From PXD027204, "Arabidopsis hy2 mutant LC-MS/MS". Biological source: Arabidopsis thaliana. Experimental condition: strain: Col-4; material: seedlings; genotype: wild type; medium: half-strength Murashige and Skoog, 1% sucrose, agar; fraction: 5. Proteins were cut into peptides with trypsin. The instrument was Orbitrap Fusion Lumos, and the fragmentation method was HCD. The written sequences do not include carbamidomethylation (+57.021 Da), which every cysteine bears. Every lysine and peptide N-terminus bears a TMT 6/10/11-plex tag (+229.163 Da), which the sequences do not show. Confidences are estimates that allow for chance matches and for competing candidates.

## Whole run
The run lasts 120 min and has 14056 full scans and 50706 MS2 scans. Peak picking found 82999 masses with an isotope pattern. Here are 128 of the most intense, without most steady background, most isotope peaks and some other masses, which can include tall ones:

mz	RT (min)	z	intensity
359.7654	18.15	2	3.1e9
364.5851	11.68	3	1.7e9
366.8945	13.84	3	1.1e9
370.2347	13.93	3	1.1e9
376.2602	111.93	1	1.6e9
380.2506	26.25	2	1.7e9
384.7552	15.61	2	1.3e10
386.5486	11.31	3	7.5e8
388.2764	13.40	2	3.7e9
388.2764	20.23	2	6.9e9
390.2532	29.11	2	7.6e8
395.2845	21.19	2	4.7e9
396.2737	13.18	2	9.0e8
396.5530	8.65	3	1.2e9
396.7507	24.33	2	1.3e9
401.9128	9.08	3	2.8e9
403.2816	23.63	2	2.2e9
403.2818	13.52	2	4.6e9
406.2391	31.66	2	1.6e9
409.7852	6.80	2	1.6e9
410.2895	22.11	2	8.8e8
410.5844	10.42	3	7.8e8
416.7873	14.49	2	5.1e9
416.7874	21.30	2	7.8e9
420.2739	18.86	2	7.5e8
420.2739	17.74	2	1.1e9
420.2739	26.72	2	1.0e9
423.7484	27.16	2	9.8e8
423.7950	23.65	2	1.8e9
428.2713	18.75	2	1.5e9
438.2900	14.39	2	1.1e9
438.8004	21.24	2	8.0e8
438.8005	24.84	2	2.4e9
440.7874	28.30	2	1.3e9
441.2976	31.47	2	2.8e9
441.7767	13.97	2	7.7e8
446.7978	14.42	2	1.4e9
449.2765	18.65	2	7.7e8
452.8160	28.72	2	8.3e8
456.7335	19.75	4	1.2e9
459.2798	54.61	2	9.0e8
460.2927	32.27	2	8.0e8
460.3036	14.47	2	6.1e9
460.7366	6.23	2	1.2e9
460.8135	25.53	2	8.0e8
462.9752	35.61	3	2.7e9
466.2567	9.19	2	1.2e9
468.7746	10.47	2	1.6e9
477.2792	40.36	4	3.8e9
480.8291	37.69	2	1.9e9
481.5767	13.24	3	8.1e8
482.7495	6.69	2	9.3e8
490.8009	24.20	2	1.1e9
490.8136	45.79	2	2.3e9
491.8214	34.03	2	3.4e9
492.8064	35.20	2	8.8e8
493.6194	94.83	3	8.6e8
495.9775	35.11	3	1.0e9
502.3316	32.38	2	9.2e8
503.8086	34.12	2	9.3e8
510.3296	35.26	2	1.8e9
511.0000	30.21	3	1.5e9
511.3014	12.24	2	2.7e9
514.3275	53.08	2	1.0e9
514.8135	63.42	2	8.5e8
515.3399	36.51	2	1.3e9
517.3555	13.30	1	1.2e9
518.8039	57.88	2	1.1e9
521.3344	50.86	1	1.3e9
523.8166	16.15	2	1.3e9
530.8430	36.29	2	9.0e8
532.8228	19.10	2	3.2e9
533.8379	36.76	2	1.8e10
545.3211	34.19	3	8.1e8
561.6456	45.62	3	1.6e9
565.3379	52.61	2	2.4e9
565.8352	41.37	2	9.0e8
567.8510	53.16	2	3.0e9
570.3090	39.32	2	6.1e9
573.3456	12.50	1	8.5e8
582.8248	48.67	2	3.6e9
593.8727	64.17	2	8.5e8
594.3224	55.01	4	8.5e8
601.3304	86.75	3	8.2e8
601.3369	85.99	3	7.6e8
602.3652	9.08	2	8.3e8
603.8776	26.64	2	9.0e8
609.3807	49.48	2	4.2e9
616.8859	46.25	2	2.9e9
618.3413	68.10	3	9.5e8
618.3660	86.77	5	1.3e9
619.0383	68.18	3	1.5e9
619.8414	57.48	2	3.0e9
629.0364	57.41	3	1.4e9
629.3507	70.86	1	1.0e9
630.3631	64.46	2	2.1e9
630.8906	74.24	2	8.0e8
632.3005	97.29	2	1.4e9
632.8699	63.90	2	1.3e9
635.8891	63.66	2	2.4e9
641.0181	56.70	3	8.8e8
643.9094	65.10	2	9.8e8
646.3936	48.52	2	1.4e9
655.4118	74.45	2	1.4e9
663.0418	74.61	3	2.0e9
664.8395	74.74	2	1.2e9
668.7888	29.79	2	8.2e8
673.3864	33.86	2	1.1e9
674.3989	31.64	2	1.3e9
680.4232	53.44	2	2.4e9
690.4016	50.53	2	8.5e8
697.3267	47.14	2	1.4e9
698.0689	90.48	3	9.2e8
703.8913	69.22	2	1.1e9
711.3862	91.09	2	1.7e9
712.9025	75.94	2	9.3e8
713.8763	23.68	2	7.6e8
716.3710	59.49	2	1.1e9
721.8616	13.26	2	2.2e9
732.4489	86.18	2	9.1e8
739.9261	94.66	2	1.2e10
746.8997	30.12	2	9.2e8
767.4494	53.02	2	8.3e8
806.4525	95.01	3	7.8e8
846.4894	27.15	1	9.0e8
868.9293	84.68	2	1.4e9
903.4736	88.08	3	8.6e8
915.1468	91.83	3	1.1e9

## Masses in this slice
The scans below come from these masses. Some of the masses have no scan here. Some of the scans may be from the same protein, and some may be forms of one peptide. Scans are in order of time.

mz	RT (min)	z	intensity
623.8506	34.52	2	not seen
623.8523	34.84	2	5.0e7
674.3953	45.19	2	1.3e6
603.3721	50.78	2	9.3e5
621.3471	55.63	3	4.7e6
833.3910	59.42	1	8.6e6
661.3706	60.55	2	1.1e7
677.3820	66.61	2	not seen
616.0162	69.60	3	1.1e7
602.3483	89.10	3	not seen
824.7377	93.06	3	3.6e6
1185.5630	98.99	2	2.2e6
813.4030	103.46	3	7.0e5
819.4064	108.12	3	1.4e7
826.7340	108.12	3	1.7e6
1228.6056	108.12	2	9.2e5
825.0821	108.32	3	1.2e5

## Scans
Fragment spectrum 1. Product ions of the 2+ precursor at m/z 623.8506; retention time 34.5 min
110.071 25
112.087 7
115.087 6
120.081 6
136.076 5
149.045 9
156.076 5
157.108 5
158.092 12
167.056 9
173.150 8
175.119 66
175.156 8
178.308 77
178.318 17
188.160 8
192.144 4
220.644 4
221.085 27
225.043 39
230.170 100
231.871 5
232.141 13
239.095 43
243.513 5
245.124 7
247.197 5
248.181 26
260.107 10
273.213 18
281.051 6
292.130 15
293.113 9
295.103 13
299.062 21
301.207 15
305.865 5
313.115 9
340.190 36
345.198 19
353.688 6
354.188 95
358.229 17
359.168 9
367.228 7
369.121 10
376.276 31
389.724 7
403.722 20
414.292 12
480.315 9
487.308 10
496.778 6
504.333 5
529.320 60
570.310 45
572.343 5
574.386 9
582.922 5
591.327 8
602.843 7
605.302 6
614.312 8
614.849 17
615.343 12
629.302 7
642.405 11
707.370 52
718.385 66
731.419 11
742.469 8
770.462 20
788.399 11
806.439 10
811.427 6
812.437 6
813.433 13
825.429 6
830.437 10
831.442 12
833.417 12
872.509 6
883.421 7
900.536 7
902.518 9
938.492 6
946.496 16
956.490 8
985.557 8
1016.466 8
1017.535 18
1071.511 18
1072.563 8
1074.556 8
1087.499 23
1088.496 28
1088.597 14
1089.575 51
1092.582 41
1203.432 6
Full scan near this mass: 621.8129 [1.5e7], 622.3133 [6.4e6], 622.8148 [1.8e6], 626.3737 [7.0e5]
Fragment annotation:
175.119 → y(1)
605.302 → y(6)
718.385 → y(7)
833.417 → y(8)
946.496 → y(9)
301.207 → b(1)
414.292 → b(2)
529.320 → b(3)
642.405 → b(4)
770.462 → b(5)
985.557 → b(8)
157.108 → y(1)-H2O
158.092 → y(1)-NH3
245.124 → y(2)-NH3
359.168 → y(4)-NH3
273.213 → a(1)
742.469 → a(5)
614.849 → parent-H2O++
615.343 → parent-NH3++
112.087 → imm(R-NH3)
230.170 → cleaved tag
Interpretation: ALDLQTGGSR - secure
From: Protein SUPPRESSOR OF QUENCHING 1, chloroplastic (SOQ1, Q8VZ10)

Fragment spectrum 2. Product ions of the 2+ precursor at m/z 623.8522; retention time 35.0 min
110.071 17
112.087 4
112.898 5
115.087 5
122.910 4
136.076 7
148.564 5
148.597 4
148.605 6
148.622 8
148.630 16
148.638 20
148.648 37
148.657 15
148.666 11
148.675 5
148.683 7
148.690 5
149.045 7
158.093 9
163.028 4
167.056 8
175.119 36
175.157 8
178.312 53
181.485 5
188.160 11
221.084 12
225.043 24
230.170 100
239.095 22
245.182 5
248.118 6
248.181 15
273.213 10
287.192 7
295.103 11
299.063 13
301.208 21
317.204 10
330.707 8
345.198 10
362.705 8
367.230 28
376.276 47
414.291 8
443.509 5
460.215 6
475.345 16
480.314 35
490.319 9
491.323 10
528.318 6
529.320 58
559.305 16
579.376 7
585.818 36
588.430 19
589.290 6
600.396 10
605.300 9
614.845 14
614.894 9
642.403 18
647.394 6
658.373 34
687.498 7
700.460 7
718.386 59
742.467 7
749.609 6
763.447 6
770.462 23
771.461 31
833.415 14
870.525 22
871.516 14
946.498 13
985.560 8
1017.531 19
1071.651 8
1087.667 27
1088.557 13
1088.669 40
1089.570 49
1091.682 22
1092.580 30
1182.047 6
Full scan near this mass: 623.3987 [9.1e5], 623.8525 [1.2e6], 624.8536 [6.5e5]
The same precursor as scan 1. Shared peaks include that scan's b(4), b(5), b(8), y(1), y(6), y(7), y(8) and y(9).
Fragment annotation:
175.119 → y(1)
605.300 → y(6)
718.386 → y(7)
833.415 → y(8)
946.498 → y(9)
301.208 → b(1)
414.291 → b(2)
529.320 → b(3)
642.403 → b(4)
770.462 → b(5)
871.516 → b(6)
985.560 → b(8)
158.093 → y(1)-NH3
460.215 → y(5)-NH3
273.213 → a(1)
742.467 → a(5)
614.845 → parent-H2O++
112.087 → imm(R-NH3)
230.170 → cleaved tag
Interpretation: ALDLQTGGSR - secure
From: Protein SUPPRESSOR OF QUENCHING 1, chloroplastic (SOQ1, Q8VZ10)

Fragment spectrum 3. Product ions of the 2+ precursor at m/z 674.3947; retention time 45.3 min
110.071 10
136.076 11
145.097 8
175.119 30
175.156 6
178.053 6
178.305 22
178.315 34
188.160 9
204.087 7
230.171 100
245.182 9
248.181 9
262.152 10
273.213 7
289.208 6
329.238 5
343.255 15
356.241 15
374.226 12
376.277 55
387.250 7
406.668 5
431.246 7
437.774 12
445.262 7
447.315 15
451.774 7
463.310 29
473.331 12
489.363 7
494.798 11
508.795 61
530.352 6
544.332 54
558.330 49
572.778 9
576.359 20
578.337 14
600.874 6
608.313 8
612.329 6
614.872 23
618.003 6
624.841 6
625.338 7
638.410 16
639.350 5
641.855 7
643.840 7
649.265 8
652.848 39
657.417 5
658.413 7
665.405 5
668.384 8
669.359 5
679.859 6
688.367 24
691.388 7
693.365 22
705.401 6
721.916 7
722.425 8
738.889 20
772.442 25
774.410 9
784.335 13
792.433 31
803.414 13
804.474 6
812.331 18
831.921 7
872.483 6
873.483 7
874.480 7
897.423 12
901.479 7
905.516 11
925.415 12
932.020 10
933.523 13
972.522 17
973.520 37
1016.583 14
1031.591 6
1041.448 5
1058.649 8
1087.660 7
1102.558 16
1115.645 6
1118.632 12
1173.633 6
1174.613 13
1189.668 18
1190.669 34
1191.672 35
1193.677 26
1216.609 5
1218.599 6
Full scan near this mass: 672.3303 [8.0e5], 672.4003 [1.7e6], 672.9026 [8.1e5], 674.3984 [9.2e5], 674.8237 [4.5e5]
Fragment annotation:
376.277 → y(1)
447.315 → y(2)
576.359 → y(3)
691.388 → y(4)
804.474 → y(5)
1031.591 → y(7)
431.246 → b(2)
544.332 → b(3)
657.417 → b(4)
772.442 → b(5)
901.479 → b(6)
972.522 → b(7)
289.208 → a(1)
230.171 → cleaved tag
Interpretation: SNLIDEAK - probable
From: Pentatricopeptide repeat-containing protein At2g39230, mitochondrial (LOJ, O80958)

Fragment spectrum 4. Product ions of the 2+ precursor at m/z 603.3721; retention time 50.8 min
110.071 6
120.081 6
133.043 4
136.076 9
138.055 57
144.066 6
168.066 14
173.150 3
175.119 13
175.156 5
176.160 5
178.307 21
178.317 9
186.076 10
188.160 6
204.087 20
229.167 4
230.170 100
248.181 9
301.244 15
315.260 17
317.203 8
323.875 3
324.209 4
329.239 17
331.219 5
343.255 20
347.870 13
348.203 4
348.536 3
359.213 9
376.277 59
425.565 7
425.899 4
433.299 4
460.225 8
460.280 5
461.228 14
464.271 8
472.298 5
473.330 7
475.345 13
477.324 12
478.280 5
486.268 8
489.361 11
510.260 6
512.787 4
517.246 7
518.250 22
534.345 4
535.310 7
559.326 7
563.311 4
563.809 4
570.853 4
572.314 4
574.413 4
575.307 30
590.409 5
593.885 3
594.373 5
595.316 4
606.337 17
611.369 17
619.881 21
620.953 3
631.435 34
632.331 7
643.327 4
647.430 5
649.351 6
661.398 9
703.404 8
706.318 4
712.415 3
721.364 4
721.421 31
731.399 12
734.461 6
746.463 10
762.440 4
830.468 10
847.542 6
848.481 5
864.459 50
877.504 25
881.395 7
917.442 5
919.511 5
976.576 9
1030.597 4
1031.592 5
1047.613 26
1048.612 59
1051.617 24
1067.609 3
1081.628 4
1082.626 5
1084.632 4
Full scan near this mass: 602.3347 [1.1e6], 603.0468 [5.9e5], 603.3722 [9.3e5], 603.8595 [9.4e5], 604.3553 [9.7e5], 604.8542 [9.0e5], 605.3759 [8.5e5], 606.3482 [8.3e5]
Fragment annotation:
376.277 → y(1)
475.345 → y(2)
574.413 → y(3)
631.435 → y(4)
746.463 → y(5)
877.504 → y(6)
329.239 → b(1)
460.280 → b(2)
575.307 → b(3)
632.331 → b(4)
731.399 → b(5)
830.468 → b(6)
301.244 → a(1)
703.404 → a(5)
230.170 → cleaved tag
Interpretation: VMDGVVK - secure
From: PME1 (AXX17_At4g13940, A0A178V019)

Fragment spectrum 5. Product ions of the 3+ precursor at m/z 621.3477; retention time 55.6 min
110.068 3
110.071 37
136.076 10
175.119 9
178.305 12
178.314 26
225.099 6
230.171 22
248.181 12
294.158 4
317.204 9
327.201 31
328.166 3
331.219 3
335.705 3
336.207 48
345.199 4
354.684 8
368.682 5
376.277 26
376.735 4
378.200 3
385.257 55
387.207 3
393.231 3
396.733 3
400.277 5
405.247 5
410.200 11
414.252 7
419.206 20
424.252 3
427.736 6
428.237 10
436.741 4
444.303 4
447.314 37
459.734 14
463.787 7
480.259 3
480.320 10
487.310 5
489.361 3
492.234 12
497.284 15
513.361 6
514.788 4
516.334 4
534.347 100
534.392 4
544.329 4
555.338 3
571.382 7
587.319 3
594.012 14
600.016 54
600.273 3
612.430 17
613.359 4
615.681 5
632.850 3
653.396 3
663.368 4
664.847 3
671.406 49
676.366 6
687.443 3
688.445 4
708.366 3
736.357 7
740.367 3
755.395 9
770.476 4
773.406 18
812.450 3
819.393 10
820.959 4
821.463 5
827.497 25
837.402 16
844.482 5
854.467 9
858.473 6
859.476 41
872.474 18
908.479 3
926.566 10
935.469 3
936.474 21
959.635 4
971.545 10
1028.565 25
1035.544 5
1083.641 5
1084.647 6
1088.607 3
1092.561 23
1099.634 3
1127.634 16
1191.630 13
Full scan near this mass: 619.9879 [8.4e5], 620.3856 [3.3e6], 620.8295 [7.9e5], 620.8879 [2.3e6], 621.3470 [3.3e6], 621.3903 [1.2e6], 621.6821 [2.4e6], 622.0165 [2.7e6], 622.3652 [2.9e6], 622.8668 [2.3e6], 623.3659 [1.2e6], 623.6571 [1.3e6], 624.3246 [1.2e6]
Fragment annotation:
376.277 → y(1)
447.314 → y(2)
534.347 → y(3)
671.406 → y(4)
336.207 → y(4)++
770.476 → y(5)
827.497 → y(6)
414.252 → y(6)++
926.566 → y(7)
463.787 → y(7)++
345.199 → b(1)
492.234 → b(2)
736.357 → b(4)
837.402 → b(5)
936.474 → b(6)
1035.544 → b(7)
1092.561 → b(8)
1191.630 → b(9)
664.847 → b(10)++
708.366 → b(11)++
516.334 → y(3)-H2O
653.396 → y(4)-H2O
327.201 → y(4)-H2O++
376.735 → y(5)-H2O++
405.247 → y(6)-H2O++
428.237 → b(2)-CH4SO
773.406 → b(5)-CH4SO
819.393 → b(5)-H2O
872.474 → b(6)-CH4SO
971.545 → b(7)-CH4SO
1028.565 → b(8)-CH4SO
1127.634 → b(9)-CH4SO
317.204 → a(1)
908.479 → a(6)
600.016 → parent-CH4SO+++
225.099 → int(HS)
294.158 → int(GVH)
110.071 → imm(H)
230.171 → cleaved tag
Interpretation: DM[+15.9949]PFTVVGVHSAK - secure
From: Protein SUPPRESSOR OF QUENCHING 1, chloroplastic (SOQ1, Q8VZ10)

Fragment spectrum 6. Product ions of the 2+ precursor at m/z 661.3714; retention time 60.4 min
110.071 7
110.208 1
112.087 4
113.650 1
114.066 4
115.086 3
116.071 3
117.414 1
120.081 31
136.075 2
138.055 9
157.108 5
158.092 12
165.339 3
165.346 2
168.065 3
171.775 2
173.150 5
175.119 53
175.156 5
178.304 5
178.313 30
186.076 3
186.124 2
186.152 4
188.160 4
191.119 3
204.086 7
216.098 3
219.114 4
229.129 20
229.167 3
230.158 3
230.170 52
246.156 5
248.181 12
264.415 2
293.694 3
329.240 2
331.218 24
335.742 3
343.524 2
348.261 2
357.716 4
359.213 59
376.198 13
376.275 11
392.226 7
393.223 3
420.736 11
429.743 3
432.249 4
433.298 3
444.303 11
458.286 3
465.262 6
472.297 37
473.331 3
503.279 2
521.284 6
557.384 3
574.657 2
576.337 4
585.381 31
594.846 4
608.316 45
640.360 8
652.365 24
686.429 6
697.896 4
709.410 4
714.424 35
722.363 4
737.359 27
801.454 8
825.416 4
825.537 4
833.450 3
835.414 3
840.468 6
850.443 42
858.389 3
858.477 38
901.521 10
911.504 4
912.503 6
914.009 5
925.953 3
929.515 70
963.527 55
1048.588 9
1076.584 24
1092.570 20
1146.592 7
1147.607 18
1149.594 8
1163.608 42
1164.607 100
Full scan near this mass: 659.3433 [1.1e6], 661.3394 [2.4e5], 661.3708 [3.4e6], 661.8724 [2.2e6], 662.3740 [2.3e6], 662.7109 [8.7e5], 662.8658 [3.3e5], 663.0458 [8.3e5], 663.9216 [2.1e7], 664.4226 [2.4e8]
Fragment annotation:
175.119 → y(1)
246.156 → y(2)
393.223 → y(3)
521.284 → y(5)
608.316 → y(6)
737.359 → y(7)
850.443 → y(8)
963.527 → y(9)
359.213 → b(1)
472.297 → b(2)
585.381 → b(3)
714.424 → b(4)
801.454 → b(5)
858.477 → b(6)
929.515 → b(7)
1076.584 → b(8)
157.108 → y(1)-H2O
158.092 → y(1)-NH3
229.129 → y(2)-NH3
376.198 → y(3)-NH3
840.468 → b(6)-H2O
911.504 → b(7)-H2O
331.218 → a(1)
444.303 → a(2)
557.384 → a(3)
686.429 → a(4)
901.521 → a(7)
1048.588 → a(8)
652.365 → parent-H2O++
191.119 → int(AF-CO)
216.098 → int(SGA)
219.114 → int(AF)
112.087 → imm(R-NH3)
120.081 → imm(F)
230.170 → cleaved tag
Interpretation: ELIESGAFAR - secure
From: Uncharacterized protein AT4g18900 (At4g18900, O49405)

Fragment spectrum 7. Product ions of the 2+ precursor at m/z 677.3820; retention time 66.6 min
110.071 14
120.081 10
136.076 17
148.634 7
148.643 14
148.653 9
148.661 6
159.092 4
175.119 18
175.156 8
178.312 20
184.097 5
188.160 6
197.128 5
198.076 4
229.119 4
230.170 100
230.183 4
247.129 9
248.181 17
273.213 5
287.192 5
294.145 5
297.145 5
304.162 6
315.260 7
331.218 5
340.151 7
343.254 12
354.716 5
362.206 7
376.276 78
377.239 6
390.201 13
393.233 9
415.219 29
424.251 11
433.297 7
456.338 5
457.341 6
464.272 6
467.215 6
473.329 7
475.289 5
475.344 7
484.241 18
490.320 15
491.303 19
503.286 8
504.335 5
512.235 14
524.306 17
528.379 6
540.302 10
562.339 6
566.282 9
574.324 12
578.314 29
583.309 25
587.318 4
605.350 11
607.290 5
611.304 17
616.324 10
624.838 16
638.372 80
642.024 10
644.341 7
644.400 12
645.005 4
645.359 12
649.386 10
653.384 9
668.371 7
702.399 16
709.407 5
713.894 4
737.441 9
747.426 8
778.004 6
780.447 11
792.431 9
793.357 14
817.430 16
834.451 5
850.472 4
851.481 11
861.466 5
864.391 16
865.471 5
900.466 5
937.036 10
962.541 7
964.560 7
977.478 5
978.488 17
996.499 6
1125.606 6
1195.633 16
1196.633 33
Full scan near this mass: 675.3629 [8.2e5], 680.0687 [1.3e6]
Fragment annotation:
376.276 → y(1)
491.303 → y(2)
562.339 → y(3)
709.407 → y(4)
780.447 → y(5)
851.481 → y(6)
964.560 → y(7)
390.201 → b(1)
503.286 → b(2)
574.324 → b(3)
645.359 → b(4)
792.431 → b(5)
978.488 → b(7)
834.451 → y(6)-NH3
362.206 → a(1)
475.289 → a(2)
668.371 → parent-H2O++
120.081 → imm(F)
230.170 → cleaved tag
Interpretation: CLAAFADK - secure
From: PME1 (AXX17_At4g13940, A0A178V019)

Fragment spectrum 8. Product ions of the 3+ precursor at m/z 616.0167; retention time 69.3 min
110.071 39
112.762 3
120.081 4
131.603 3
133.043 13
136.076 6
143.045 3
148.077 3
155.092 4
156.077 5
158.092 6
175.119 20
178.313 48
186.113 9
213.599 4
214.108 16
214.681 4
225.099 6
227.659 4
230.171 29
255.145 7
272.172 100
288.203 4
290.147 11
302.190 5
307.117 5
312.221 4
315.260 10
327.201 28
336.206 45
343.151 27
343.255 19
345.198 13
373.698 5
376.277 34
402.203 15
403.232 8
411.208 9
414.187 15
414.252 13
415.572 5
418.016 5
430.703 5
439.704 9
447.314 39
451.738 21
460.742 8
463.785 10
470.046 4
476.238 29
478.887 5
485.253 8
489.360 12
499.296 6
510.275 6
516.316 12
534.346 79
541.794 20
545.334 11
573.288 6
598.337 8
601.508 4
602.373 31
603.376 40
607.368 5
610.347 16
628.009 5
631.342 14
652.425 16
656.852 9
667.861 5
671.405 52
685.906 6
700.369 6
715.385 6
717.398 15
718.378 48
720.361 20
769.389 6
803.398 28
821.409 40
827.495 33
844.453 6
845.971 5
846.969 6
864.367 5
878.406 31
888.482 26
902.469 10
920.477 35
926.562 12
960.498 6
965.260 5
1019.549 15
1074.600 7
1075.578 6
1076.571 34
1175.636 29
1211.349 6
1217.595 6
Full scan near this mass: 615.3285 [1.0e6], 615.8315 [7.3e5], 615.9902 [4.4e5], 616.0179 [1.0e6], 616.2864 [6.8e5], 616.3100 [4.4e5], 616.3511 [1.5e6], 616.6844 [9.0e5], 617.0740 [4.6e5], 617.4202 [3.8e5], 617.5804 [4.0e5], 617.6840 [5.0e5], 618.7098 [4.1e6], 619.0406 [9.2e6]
Compared with scan 5, the neutral mass is about 15.99 Da lighter. Recurring here: that scan's y(2), y(3), y(4), y(4)++, y(6), y(6)++, y(7) and y(7)++. Shifted by that mass: scan 5's b(2) to 476.238, b(4) to 720.361, b(5) to 821.409, b(6) to 920.477, b(7) to 1019.549.
Fragment annotation:
376.277 → y(1)
447.314 → y(2)
534.346 → y(3)
671.405 → y(4)
336.206 → y(4)++
827.495 → y(6)
414.252 → y(6)++
926.562 → y(7)
463.785 → y(7)++
685.906 → y(11)++
345.198 → b(1)
476.238 → b(2)
573.288 → b(3)
720.361 → b(4)
821.409 → b(5)
920.477 → b(6)
1019.549 → b(7)
1076.571 → b(8)
1175.636 → b(9)
656.852 → b(10)++
700.369 → b(11)++
327.201 → y(4)-H2O++
803.398 → b(5)-H2O
902.469 → b(6)-H2O
610.347 → parent-NH3+++
225.099 → int(HS)
110.071 → imm(H)
120.081 → imm(F)
230.171 → cleaved tag
Interpretation: DMPFTVVGVHSAK - secure
From: Protein SUPPRESSOR OF QUENCHING 1, chloroplastic (SOQ1, Q8VZ10)

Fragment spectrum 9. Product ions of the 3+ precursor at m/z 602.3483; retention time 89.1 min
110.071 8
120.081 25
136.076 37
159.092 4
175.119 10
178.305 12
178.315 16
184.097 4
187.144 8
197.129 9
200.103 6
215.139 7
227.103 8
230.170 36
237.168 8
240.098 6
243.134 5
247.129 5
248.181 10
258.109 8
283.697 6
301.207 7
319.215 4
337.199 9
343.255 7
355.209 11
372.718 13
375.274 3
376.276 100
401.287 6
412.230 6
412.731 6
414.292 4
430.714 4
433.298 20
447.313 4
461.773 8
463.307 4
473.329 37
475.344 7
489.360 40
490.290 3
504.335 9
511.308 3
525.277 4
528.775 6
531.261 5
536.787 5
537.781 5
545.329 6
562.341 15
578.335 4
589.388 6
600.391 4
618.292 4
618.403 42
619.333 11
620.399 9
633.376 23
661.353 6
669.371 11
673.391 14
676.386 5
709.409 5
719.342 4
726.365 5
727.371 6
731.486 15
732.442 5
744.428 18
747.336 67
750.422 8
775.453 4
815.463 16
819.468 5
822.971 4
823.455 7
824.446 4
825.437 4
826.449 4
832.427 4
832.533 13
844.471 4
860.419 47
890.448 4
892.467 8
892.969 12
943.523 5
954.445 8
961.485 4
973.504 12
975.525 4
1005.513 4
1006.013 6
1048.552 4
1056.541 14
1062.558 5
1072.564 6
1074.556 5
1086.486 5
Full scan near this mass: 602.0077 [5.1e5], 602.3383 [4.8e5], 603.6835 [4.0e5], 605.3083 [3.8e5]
Fragment annotation:
376.276 → y(1)
489.360 → y(2)
618.403 → y(3)
731.486 → y(4)
832.533 → y(5)
531.261 → b(3)
618.292 → b(4)
747.336 → b(5)
860.419 → b(6)
973.504 → b(7)
1074.556 → b(8)
600.391 → y(3)-H2O
1056.541 → b(8)-H2O
719.342 → a(5)
832.427 → a(6)
230.170 → cleaved tag
Interpretation: GEDSEILTLELK - secure
From: Protein SUPPRESSOR OF QUENCHING 1, chloroplastic (SOQ1, Q8VZ10)

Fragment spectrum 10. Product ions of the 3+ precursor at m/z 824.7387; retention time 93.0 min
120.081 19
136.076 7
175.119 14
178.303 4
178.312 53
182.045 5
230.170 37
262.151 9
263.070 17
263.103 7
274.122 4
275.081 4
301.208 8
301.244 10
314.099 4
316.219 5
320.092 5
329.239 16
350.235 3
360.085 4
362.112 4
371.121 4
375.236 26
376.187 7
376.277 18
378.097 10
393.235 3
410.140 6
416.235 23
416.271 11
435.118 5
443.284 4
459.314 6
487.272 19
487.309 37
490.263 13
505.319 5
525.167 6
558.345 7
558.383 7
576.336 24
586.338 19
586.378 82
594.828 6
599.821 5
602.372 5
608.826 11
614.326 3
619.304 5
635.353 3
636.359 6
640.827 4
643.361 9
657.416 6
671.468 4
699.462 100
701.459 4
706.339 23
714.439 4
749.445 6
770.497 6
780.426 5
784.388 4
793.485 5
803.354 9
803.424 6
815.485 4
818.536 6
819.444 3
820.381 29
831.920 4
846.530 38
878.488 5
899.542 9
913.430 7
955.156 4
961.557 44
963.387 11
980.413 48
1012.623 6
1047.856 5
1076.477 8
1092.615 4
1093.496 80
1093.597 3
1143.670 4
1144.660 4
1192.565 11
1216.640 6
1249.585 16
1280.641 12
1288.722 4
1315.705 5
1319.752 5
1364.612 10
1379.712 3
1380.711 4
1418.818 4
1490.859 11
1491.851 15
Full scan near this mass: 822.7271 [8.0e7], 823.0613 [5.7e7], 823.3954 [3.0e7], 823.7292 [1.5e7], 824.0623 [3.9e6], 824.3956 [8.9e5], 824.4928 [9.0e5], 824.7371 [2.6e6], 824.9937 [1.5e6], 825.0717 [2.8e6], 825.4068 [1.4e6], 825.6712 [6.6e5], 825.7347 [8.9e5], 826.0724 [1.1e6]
Fragment annotation:
175.119 → y(1)
262.151 → y(2)
375.236 → y(3)
490.263 → y(4)
619.304 → y(5)
706.339 → y(6)
820.381 → y(7)
980.413 → y(8)
1093.496 → y(9)
1192.565 → y(10)
1249.585 → y(11)
1364.612 → y(12)
329.239 → b(1)
416.271 → b(2)
487.309 → b(3)
586.378 → b(4)
699.462 → b(5)
846.530 → b(6)
961.557 → b(7)
1280.641 → b(10)
1379.712 → b(11)
803.354 → y(7)-NH3
963.387 → y(8)-NH3
1076.477 → y(9)-NH3
1216.640 → b(10)-CH4SO
1315.705 → b(11)-CH4SO
301.244 → a(1)
459.314 → a(3)
558.383 → a(4)
671.468 → a(5)
818.536 → a(6)
263.070 → int(DM[+15.9949])
263.103 → int(FD)
274.122 → int(LC)
275.081 → int(CN)
320.092 → int(M[+15.9949]DG)
362.112 → int(CNS)
376.187 → int(LFD)
378.097 → int(DM[+15.9949]D)
410.140 → int(FDM[+15.9949])
435.118 → int(DM[+15.9949]DG)
525.167 → int(FDM[+15.9949]D)
120.081 → imm(F)
230.170 → cleaved tag
1380.711 → b(11) isotope
Interpretation: VSAVLFDM[+15.9949]DGVLCNSEDLSR - secure
From: Protein SUPPRESSOR OF QUENCHING 1, chloroplastic (SOQ1, Q8VZ10)
Probably co-isolated: VGGITLEIMEK/2 at m/z 824.49, with y(1) 376.277, b(3) 443.284, y(2) 505.319, y(3) 636.359, b(5) 657.416, y(4) 749.445, b(6) 770.497, y(5) 878.488, b(7) 899.542, b(8) 1012.623, y(7) 1092.615, b(9) 1143.670, y(10) 1319.752

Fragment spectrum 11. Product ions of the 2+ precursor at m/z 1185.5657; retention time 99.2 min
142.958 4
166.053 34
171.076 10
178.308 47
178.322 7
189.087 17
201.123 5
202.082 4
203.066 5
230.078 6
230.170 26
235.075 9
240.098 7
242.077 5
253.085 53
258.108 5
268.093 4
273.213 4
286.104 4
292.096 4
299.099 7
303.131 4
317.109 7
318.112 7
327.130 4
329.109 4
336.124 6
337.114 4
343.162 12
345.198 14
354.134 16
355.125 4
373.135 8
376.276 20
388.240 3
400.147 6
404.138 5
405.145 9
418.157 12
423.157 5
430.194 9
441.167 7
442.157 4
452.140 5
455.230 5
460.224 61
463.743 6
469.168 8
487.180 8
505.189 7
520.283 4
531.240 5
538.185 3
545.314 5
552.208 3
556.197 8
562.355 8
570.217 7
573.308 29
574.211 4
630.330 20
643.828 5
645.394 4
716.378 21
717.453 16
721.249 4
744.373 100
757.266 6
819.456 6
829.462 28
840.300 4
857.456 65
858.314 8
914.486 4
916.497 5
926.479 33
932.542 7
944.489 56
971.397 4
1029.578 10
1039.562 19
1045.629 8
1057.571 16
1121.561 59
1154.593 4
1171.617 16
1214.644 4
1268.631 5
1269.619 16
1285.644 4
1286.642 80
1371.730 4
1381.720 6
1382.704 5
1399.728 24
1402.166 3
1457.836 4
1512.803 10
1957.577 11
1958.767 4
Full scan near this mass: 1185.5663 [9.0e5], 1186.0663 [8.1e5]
Fragment annotation:
166.053 → y(1)
253.085 → y(2)
354.134 → y(3)
441.167 → y(4)
556.197 → y(5)
757.266 → y(8)
858.314 → y(9)
971.397 → y(10)
345.198 → b(1)
460.224 → b(2)
573.308 → b(3)
630.330 → b(4)
744.373 → b(5)
857.456 → b(6)
944.489 → b(7)
1057.571 → b(8)
1171.617 → b(9)
1286.642 → b(10)
1399.728 → b(11)
1512.803 → b(12)
189.087 → y(2)-CH4SO
235.075 → y(2)-H2O
336.124 → y(3)-H2O
423.157 → y(4)-H2O
538.185 → y(5)-H2O
840.300 → y(9)-H2O
926.479 → b(7)-H2O
1039.562 → b(8)-H2O
1154.593 → b(9)-NH3
1268.631 → b(10)-H2O
1269.619 → b(10)-NH3
1381.720 → b(11)-H2O
1382.704 → b(11)-NH3
545.314 → a(3)
716.378 → a(5)
829.462 → a(6)
916.497 → a(7)
1029.578 → a(8)
1371.730 → a(11)
201.123 → int(IS)
202.082 → int(GGS)
203.066 → int(SD)
230.078 → int(ND)
303.131 → int(TGGS)
317.109 → int(GGSD)
343.162 → int(IND)
430.194 → int(SIND)
230.170 → cleaved tag
Interpretation: DDIGNISINDILTGGSDSTSM[+15.9949] - secure
From: a variant or close relative of Protein SUPPRESSOR OF QUENCHING 1, chloroplastic (SOQ1, Q8VZ10)

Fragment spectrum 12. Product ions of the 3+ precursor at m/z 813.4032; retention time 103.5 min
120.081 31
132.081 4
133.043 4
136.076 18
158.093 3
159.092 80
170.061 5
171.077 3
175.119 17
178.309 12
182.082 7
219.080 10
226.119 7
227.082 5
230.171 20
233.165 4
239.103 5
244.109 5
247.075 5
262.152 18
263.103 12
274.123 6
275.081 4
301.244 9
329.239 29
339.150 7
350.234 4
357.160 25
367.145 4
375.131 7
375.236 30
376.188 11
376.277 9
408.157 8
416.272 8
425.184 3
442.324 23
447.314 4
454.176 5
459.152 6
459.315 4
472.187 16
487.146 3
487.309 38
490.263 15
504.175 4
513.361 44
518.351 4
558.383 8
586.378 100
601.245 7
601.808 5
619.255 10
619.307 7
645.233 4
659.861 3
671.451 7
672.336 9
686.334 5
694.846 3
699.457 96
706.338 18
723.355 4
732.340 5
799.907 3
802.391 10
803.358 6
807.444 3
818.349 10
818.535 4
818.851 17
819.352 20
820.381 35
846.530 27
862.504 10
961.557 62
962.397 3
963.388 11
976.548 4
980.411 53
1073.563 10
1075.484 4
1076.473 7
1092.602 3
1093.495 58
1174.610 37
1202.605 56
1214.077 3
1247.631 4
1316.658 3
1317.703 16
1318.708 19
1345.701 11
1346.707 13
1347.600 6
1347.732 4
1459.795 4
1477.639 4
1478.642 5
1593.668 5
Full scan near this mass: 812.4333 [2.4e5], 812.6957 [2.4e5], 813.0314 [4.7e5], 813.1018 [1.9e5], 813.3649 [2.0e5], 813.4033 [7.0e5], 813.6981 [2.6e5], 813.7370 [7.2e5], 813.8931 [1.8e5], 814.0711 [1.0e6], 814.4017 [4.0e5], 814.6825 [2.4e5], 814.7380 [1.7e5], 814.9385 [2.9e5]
Against scan 10, the neutral mass is about 34.01 Da lighter. Shared peaks include scan 10's y(2), y(3), y(4), y(5), y(6), y(7), y(8) and y(9). Shifted by that mass: that scan's b(11) to 1345.701.
Fragment annotation:
175.119 → y(1)
262.152 → y(2)
375.236 → y(3)
490.263 → y(4)
619.307 → y(5)
706.338 → y(6)
820.381 → y(7)
980.411 → y(8)
1093.495 → y(9)
1477.639 → y(13)
329.239 → b(1)
416.272 → b(2)
487.309 → b(3)
586.378 → b(4)
699.457 → b(5)
846.530 → b(6)
961.557 → b(7)
1092.602 → b(8)
1345.701 → b(11)
158.093 → y(1)-NH3
803.358 → y(7)-NH3
962.397 → y(8)-H2O
963.388 → y(8)-NH3
1075.484 → y(9)-H2O
1076.473 → y(9)-NH3
301.244 → a(1)
459.315 → a(3)
558.383 → a(4)
818.535 → a(6)
1317.703 → a(11)
219.080 → int(DM-CO)
247.075 → int(DM)
263.103 → int(FD)
274.123 → int(LC)
275.081 → int(CN)
376.188 → int(LFD)
120.081 → imm(F)
133.043 → imm(C(cam))
230.171 → cleaved tag
1318.708 → a(11) isotope
1346.707 → b(11) isotope
1478.642 → y(13) isotope
Interpretation: VSAVLFDMD[-18.0106]GVLCNSEDLSR - probable
From: Protein SUPPRESSOR OF QUENCHING 1, chloroplastic (SOQ1, Q8VZ10)

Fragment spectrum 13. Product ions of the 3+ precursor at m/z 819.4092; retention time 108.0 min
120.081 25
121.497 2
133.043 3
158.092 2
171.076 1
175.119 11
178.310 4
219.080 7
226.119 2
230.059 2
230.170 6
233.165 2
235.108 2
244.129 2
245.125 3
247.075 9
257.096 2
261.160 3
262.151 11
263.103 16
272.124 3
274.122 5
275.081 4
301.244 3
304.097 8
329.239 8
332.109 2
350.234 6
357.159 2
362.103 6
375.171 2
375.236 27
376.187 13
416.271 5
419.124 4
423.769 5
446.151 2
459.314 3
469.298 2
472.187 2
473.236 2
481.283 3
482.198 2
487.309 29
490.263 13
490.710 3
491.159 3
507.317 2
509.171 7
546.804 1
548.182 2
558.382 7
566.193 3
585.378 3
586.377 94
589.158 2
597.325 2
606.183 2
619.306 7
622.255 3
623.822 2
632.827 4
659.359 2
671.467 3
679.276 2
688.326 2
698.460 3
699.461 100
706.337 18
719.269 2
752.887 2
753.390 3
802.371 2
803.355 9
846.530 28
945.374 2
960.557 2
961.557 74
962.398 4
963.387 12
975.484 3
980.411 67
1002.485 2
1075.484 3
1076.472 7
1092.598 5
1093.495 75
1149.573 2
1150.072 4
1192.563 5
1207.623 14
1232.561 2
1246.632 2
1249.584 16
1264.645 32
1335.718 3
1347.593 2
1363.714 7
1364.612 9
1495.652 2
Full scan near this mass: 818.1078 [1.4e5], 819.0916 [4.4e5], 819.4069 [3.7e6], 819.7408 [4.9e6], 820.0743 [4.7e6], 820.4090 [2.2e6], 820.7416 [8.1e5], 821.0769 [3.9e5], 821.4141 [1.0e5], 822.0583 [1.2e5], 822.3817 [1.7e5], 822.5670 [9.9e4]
Against scan 10, this peptide measures about 15.99 Da lighter. Shared peaks include scan 10's y(4), y(5), y(6), y(8), y(9), y(10), y(11) and y(12). Moved by the same mass: that scan's b(10) to 1264.645, b(11) to 1363.714.
Fragment annotation:
175.119 → y(1)
262.151 → y(2)
375.236 → y(3)
490.263 → y(4)
619.306 → y(5)
706.337 → y(6)
980.411 → y(8)
490.710 → y(8)++
1093.495 → y(9)
1192.563 → y(10)
1249.584 → y(11)
1364.612 → y(12)
1495.652 → y(13)
329.239 → b(1)
416.271 → b(2)
487.309 → b(3)
586.377 → b(4)
699.461 → b(5)
846.530 → b(6)
961.557 → b(7)
1092.598 → b(8)
1207.623 → b(9)
1264.645 → b(10)
1363.714 → b(11)
158.092 → y(1)-NH3
245.125 → y(2)-NH3
473.236 → y(4)-NH3
688.326 → y(6)-H2O
802.371 → y(7)-H2O
803.355 → y(7)-NH3
962.398 → y(8)-H2O
963.387 → y(8)-NH3
482.198 → y(8)-NH3++
1075.484 → y(9)-H2O
1076.472 → y(9)-NH3
1232.561 → y(11)-NH3
1347.593 → y(12)-NH3
469.298 → b(3)-H2O
1246.632 → b(10)-H2O
301.244 → a(1)
459.314 → a(3)
558.382 → a(4)
671.467 → a(5)
1335.718 → a(11)
219.080 → int(DM-CO)
233.165 → int(LF-CO)
235.108 → int(FD-CO)
247.075 → int(DM)
261.160 → int(LF)
263.103 → int(FD)
272.124 → int(DGV)
274.122 → int(LC)
275.081 → int(CN)
304.097 → int(MDG)
332.109 → int(SED)
362.103 → int(DMD)
376.187 → int(LFD)
419.124 → int(DMDG)
446.151 → int(NSED)
491.159 → int(CNSE)
509.171 → int(FDMD)
120.081 → imm(F)
133.043 → imm(C(cam))
230.170 → cleaved tag
Interpretation: VSAVLFDMDGVLCNSEDLSR - secure
From: Protein SUPPRESSOR OF QUENCHING 1, chloroplastic (SOQ1, Q8VZ10)

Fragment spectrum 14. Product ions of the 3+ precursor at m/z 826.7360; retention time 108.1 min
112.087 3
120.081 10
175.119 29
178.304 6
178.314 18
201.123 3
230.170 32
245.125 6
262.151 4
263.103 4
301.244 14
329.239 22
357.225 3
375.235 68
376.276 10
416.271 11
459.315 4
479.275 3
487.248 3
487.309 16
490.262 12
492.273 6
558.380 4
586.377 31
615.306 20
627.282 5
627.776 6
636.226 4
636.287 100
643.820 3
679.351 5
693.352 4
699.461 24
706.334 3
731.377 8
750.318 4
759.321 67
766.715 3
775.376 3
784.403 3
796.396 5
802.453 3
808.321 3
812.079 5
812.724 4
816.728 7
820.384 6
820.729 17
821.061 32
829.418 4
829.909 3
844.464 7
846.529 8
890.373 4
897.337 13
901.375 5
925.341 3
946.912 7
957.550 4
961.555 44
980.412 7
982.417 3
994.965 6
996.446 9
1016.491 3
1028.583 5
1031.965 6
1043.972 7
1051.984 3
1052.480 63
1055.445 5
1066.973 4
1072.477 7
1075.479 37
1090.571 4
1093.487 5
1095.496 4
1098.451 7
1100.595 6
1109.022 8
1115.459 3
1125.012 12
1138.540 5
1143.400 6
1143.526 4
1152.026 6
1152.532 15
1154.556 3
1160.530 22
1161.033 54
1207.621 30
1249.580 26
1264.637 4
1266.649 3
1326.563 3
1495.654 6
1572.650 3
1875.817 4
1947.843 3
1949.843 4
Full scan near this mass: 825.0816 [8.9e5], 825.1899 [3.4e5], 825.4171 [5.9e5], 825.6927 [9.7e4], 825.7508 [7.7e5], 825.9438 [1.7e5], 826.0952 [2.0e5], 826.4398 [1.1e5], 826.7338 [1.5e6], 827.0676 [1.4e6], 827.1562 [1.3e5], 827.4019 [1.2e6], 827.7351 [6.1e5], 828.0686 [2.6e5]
Fragment annotation: no ion series assigned
Interpretation: not identified

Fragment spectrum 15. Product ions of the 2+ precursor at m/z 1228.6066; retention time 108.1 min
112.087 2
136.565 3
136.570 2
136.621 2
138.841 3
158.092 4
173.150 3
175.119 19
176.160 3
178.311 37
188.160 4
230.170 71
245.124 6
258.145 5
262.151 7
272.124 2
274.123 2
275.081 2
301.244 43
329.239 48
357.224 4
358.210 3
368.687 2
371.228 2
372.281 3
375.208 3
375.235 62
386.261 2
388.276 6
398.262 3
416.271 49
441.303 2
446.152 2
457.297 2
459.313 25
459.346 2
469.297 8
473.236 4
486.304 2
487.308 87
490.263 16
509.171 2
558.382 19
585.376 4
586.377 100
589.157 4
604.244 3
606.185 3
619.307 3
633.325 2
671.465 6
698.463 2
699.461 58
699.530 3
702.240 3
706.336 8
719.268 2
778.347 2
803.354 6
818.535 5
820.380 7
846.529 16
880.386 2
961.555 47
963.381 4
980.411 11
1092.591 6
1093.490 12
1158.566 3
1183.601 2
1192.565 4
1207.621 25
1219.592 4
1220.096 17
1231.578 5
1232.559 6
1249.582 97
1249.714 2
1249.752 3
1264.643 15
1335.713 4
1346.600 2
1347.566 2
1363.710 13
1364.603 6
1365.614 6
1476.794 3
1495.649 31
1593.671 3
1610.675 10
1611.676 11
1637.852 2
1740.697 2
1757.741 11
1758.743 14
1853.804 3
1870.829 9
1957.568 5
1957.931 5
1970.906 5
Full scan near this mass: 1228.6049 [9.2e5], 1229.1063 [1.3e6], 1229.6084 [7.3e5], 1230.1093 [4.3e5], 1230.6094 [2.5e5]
Same neutral mass as scan 13, in a different charge state and at about the same time. The peaks in common include scan 13's y(5), y(6), y(8), y(9), y(10), y(11), y(12) and y(13).
Fragment annotation:
175.119 → y(1)
262.151 → y(2)
375.235 → y(3)
490.263 → y(4)
619.307 → y(5)
706.336 → y(6)
820.380 → y(7)
980.411 → y(8)
1093.490 → y(9)
1192.565 → y(10)
1249.582 → y(11)
1364.603 → y(12)
1495.649 → y(13)
1610.675 → y(14)
1757.741 → y(15)
1870.829 → y(16)
329.239 → b(1)
416.271 → b(2)
487.308 → b(3)
586.377 → b(4)
699.461 → b(5)
846.529 → b(6)
961.555 → b(7)
1092.591 → b(8)
1207.621 → b(9)
1264.643 → b(10)
1363.710 → b(11)
1476.794 → b(12)
158.092 → y(1)-NH3
245.124 → y(2)-NH3
357.224 → y(3)-H2O
358.210 → y(3)-NH3
473.236 → y(4)-NH3
803.354 → y(7)-NH3
963.381 → y(8)-NH3
1231.578 → y(11)-H2O
1232.559 → y(11)-NH3
1346.600 → y(12)-H2O
1853.804 → y(16)-NH3
398.262 → b(2)-H2O
469.297 → b(3)-H2O
301.244 → a(1)
388.276 → a(2)
459.313 → a(3)
558.382 → a(4)
671.465 → a(5)
818.535 → a(6)
1335.713 → a(11)
1219.592 → parent-H2O++
1220.096 → parent-NH3++
258.145 → int(SAV)
272.124 → int(DGV)
274.123 → int(LC)
275.081 → int(CN)
371.228 → int(SAVL)
446.152 → int(NSED)
509.171 → int(FDMD)
112.087 → imm(R-NH3)
230.170 → cleaved tag
1365.614 → y(12) isotope
1611.676 → y(14) isotope
1758.743 → y(15) isotope
Interpretation: VSAVLFDMDGVLCNSEDLSR - secure
From: Protein SUPPRESSOR OF QUENCHING 1, chloroplastic (SOQ1, Q8VZ10)

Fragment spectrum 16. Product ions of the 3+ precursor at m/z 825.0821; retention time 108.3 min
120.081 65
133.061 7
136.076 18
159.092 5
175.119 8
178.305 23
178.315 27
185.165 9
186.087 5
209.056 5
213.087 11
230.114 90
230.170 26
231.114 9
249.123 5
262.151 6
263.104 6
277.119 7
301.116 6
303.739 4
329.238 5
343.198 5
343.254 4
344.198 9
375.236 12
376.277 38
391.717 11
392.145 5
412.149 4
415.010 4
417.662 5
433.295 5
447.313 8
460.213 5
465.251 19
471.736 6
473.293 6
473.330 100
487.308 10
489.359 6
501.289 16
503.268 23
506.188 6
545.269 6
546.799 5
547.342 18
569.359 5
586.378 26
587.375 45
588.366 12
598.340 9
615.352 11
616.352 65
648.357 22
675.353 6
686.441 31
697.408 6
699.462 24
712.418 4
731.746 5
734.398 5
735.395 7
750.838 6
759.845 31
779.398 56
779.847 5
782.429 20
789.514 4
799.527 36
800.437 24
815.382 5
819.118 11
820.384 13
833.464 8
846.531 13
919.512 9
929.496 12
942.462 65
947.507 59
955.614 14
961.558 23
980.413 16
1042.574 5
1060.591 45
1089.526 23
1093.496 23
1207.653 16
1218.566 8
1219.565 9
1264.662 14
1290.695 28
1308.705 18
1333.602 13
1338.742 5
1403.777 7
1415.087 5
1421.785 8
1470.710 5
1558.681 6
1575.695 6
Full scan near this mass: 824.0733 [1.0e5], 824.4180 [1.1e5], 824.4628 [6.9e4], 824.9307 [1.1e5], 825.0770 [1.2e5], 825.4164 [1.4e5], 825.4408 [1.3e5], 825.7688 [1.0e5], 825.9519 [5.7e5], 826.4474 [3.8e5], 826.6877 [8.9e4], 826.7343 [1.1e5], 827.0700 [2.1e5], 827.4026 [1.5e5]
Fragment annotation:
175.119 → y(1)
262.151 → y(2)
375.236 → y(3)
820.384 → y(7)
980.413 → y(8)
1093.496 → y(9)
329.238 → b(1)
487.308 → b(3)
586.378 → b(4)
699.462 → b(5)
846.531 → b(6)
961.558 → b(7)
120.081 → imm(F)
230.170 → cleaved tag
Interpretation: VSAVLFDM[+15.9949]DGVLCNSEDLSR isolated at M+1 - probable
From: Protein SUPPRESSOR OF QUENCHING 1, chloroplastic (SOQ1, Q8VZ10)

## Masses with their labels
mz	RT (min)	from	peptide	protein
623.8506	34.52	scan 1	ALDLQTGGSR	SOQ1
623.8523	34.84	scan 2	ALDLQTGGSR	SOQ1
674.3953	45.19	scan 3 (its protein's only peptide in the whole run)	SNLIDEAK	LOJ (rests on one peptide)
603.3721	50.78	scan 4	VMDGVVK	PME1 (A0A178V019)
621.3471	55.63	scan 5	DM[+15.9949]PFTVVGVHSAK	SOQ1
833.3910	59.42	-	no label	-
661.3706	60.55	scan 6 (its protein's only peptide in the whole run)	ELIESGAFAR	Uncharacterized protein AT4g18900 (O49405) (rests on one peptide)
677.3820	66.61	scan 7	CLAAFADK	PME1 (A0A178V019)
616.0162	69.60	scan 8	DMPFTVVGVHSAK	SOQ1
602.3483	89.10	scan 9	GEDSEILTLELK	SOQ1
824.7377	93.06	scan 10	VSAVLFDM[+15.9949]DGVLCNSEDLSR	SOQ1
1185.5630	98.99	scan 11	DDIGNISINDILTGGSDSTSM[+15.9949]	a variant or close relative of SOQ1
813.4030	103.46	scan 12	VSAVLFDMD[-18.0106]GVLCNSEDLSR	SOQ1
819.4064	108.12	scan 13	VSAVLFDMDGVLCNSEDLSR	SOQ1
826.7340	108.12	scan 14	no label	-
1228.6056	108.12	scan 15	VSAVLFDMDGVLCNSEDLSR	SOQ1
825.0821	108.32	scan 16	VSAVLFDM[+15.9949]DGVLCNSEDLSR isolated at M+1	SOQ1

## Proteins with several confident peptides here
- Scans 1, 2, 5, 8, 9, 10, 11, 12, 13, 15 and 16: 5 peptides of Protein SUPPRESSOR OF QUENCHING 1, chloroplastic (SOQ1, Q8VZ10) or of its close relatives.
- Scans 4 and 7: 2 peptides of PME1 (AXX17_At4g13940, A0A178V019). These scans cover residues 56-63 and 170-176 of its 206 residues.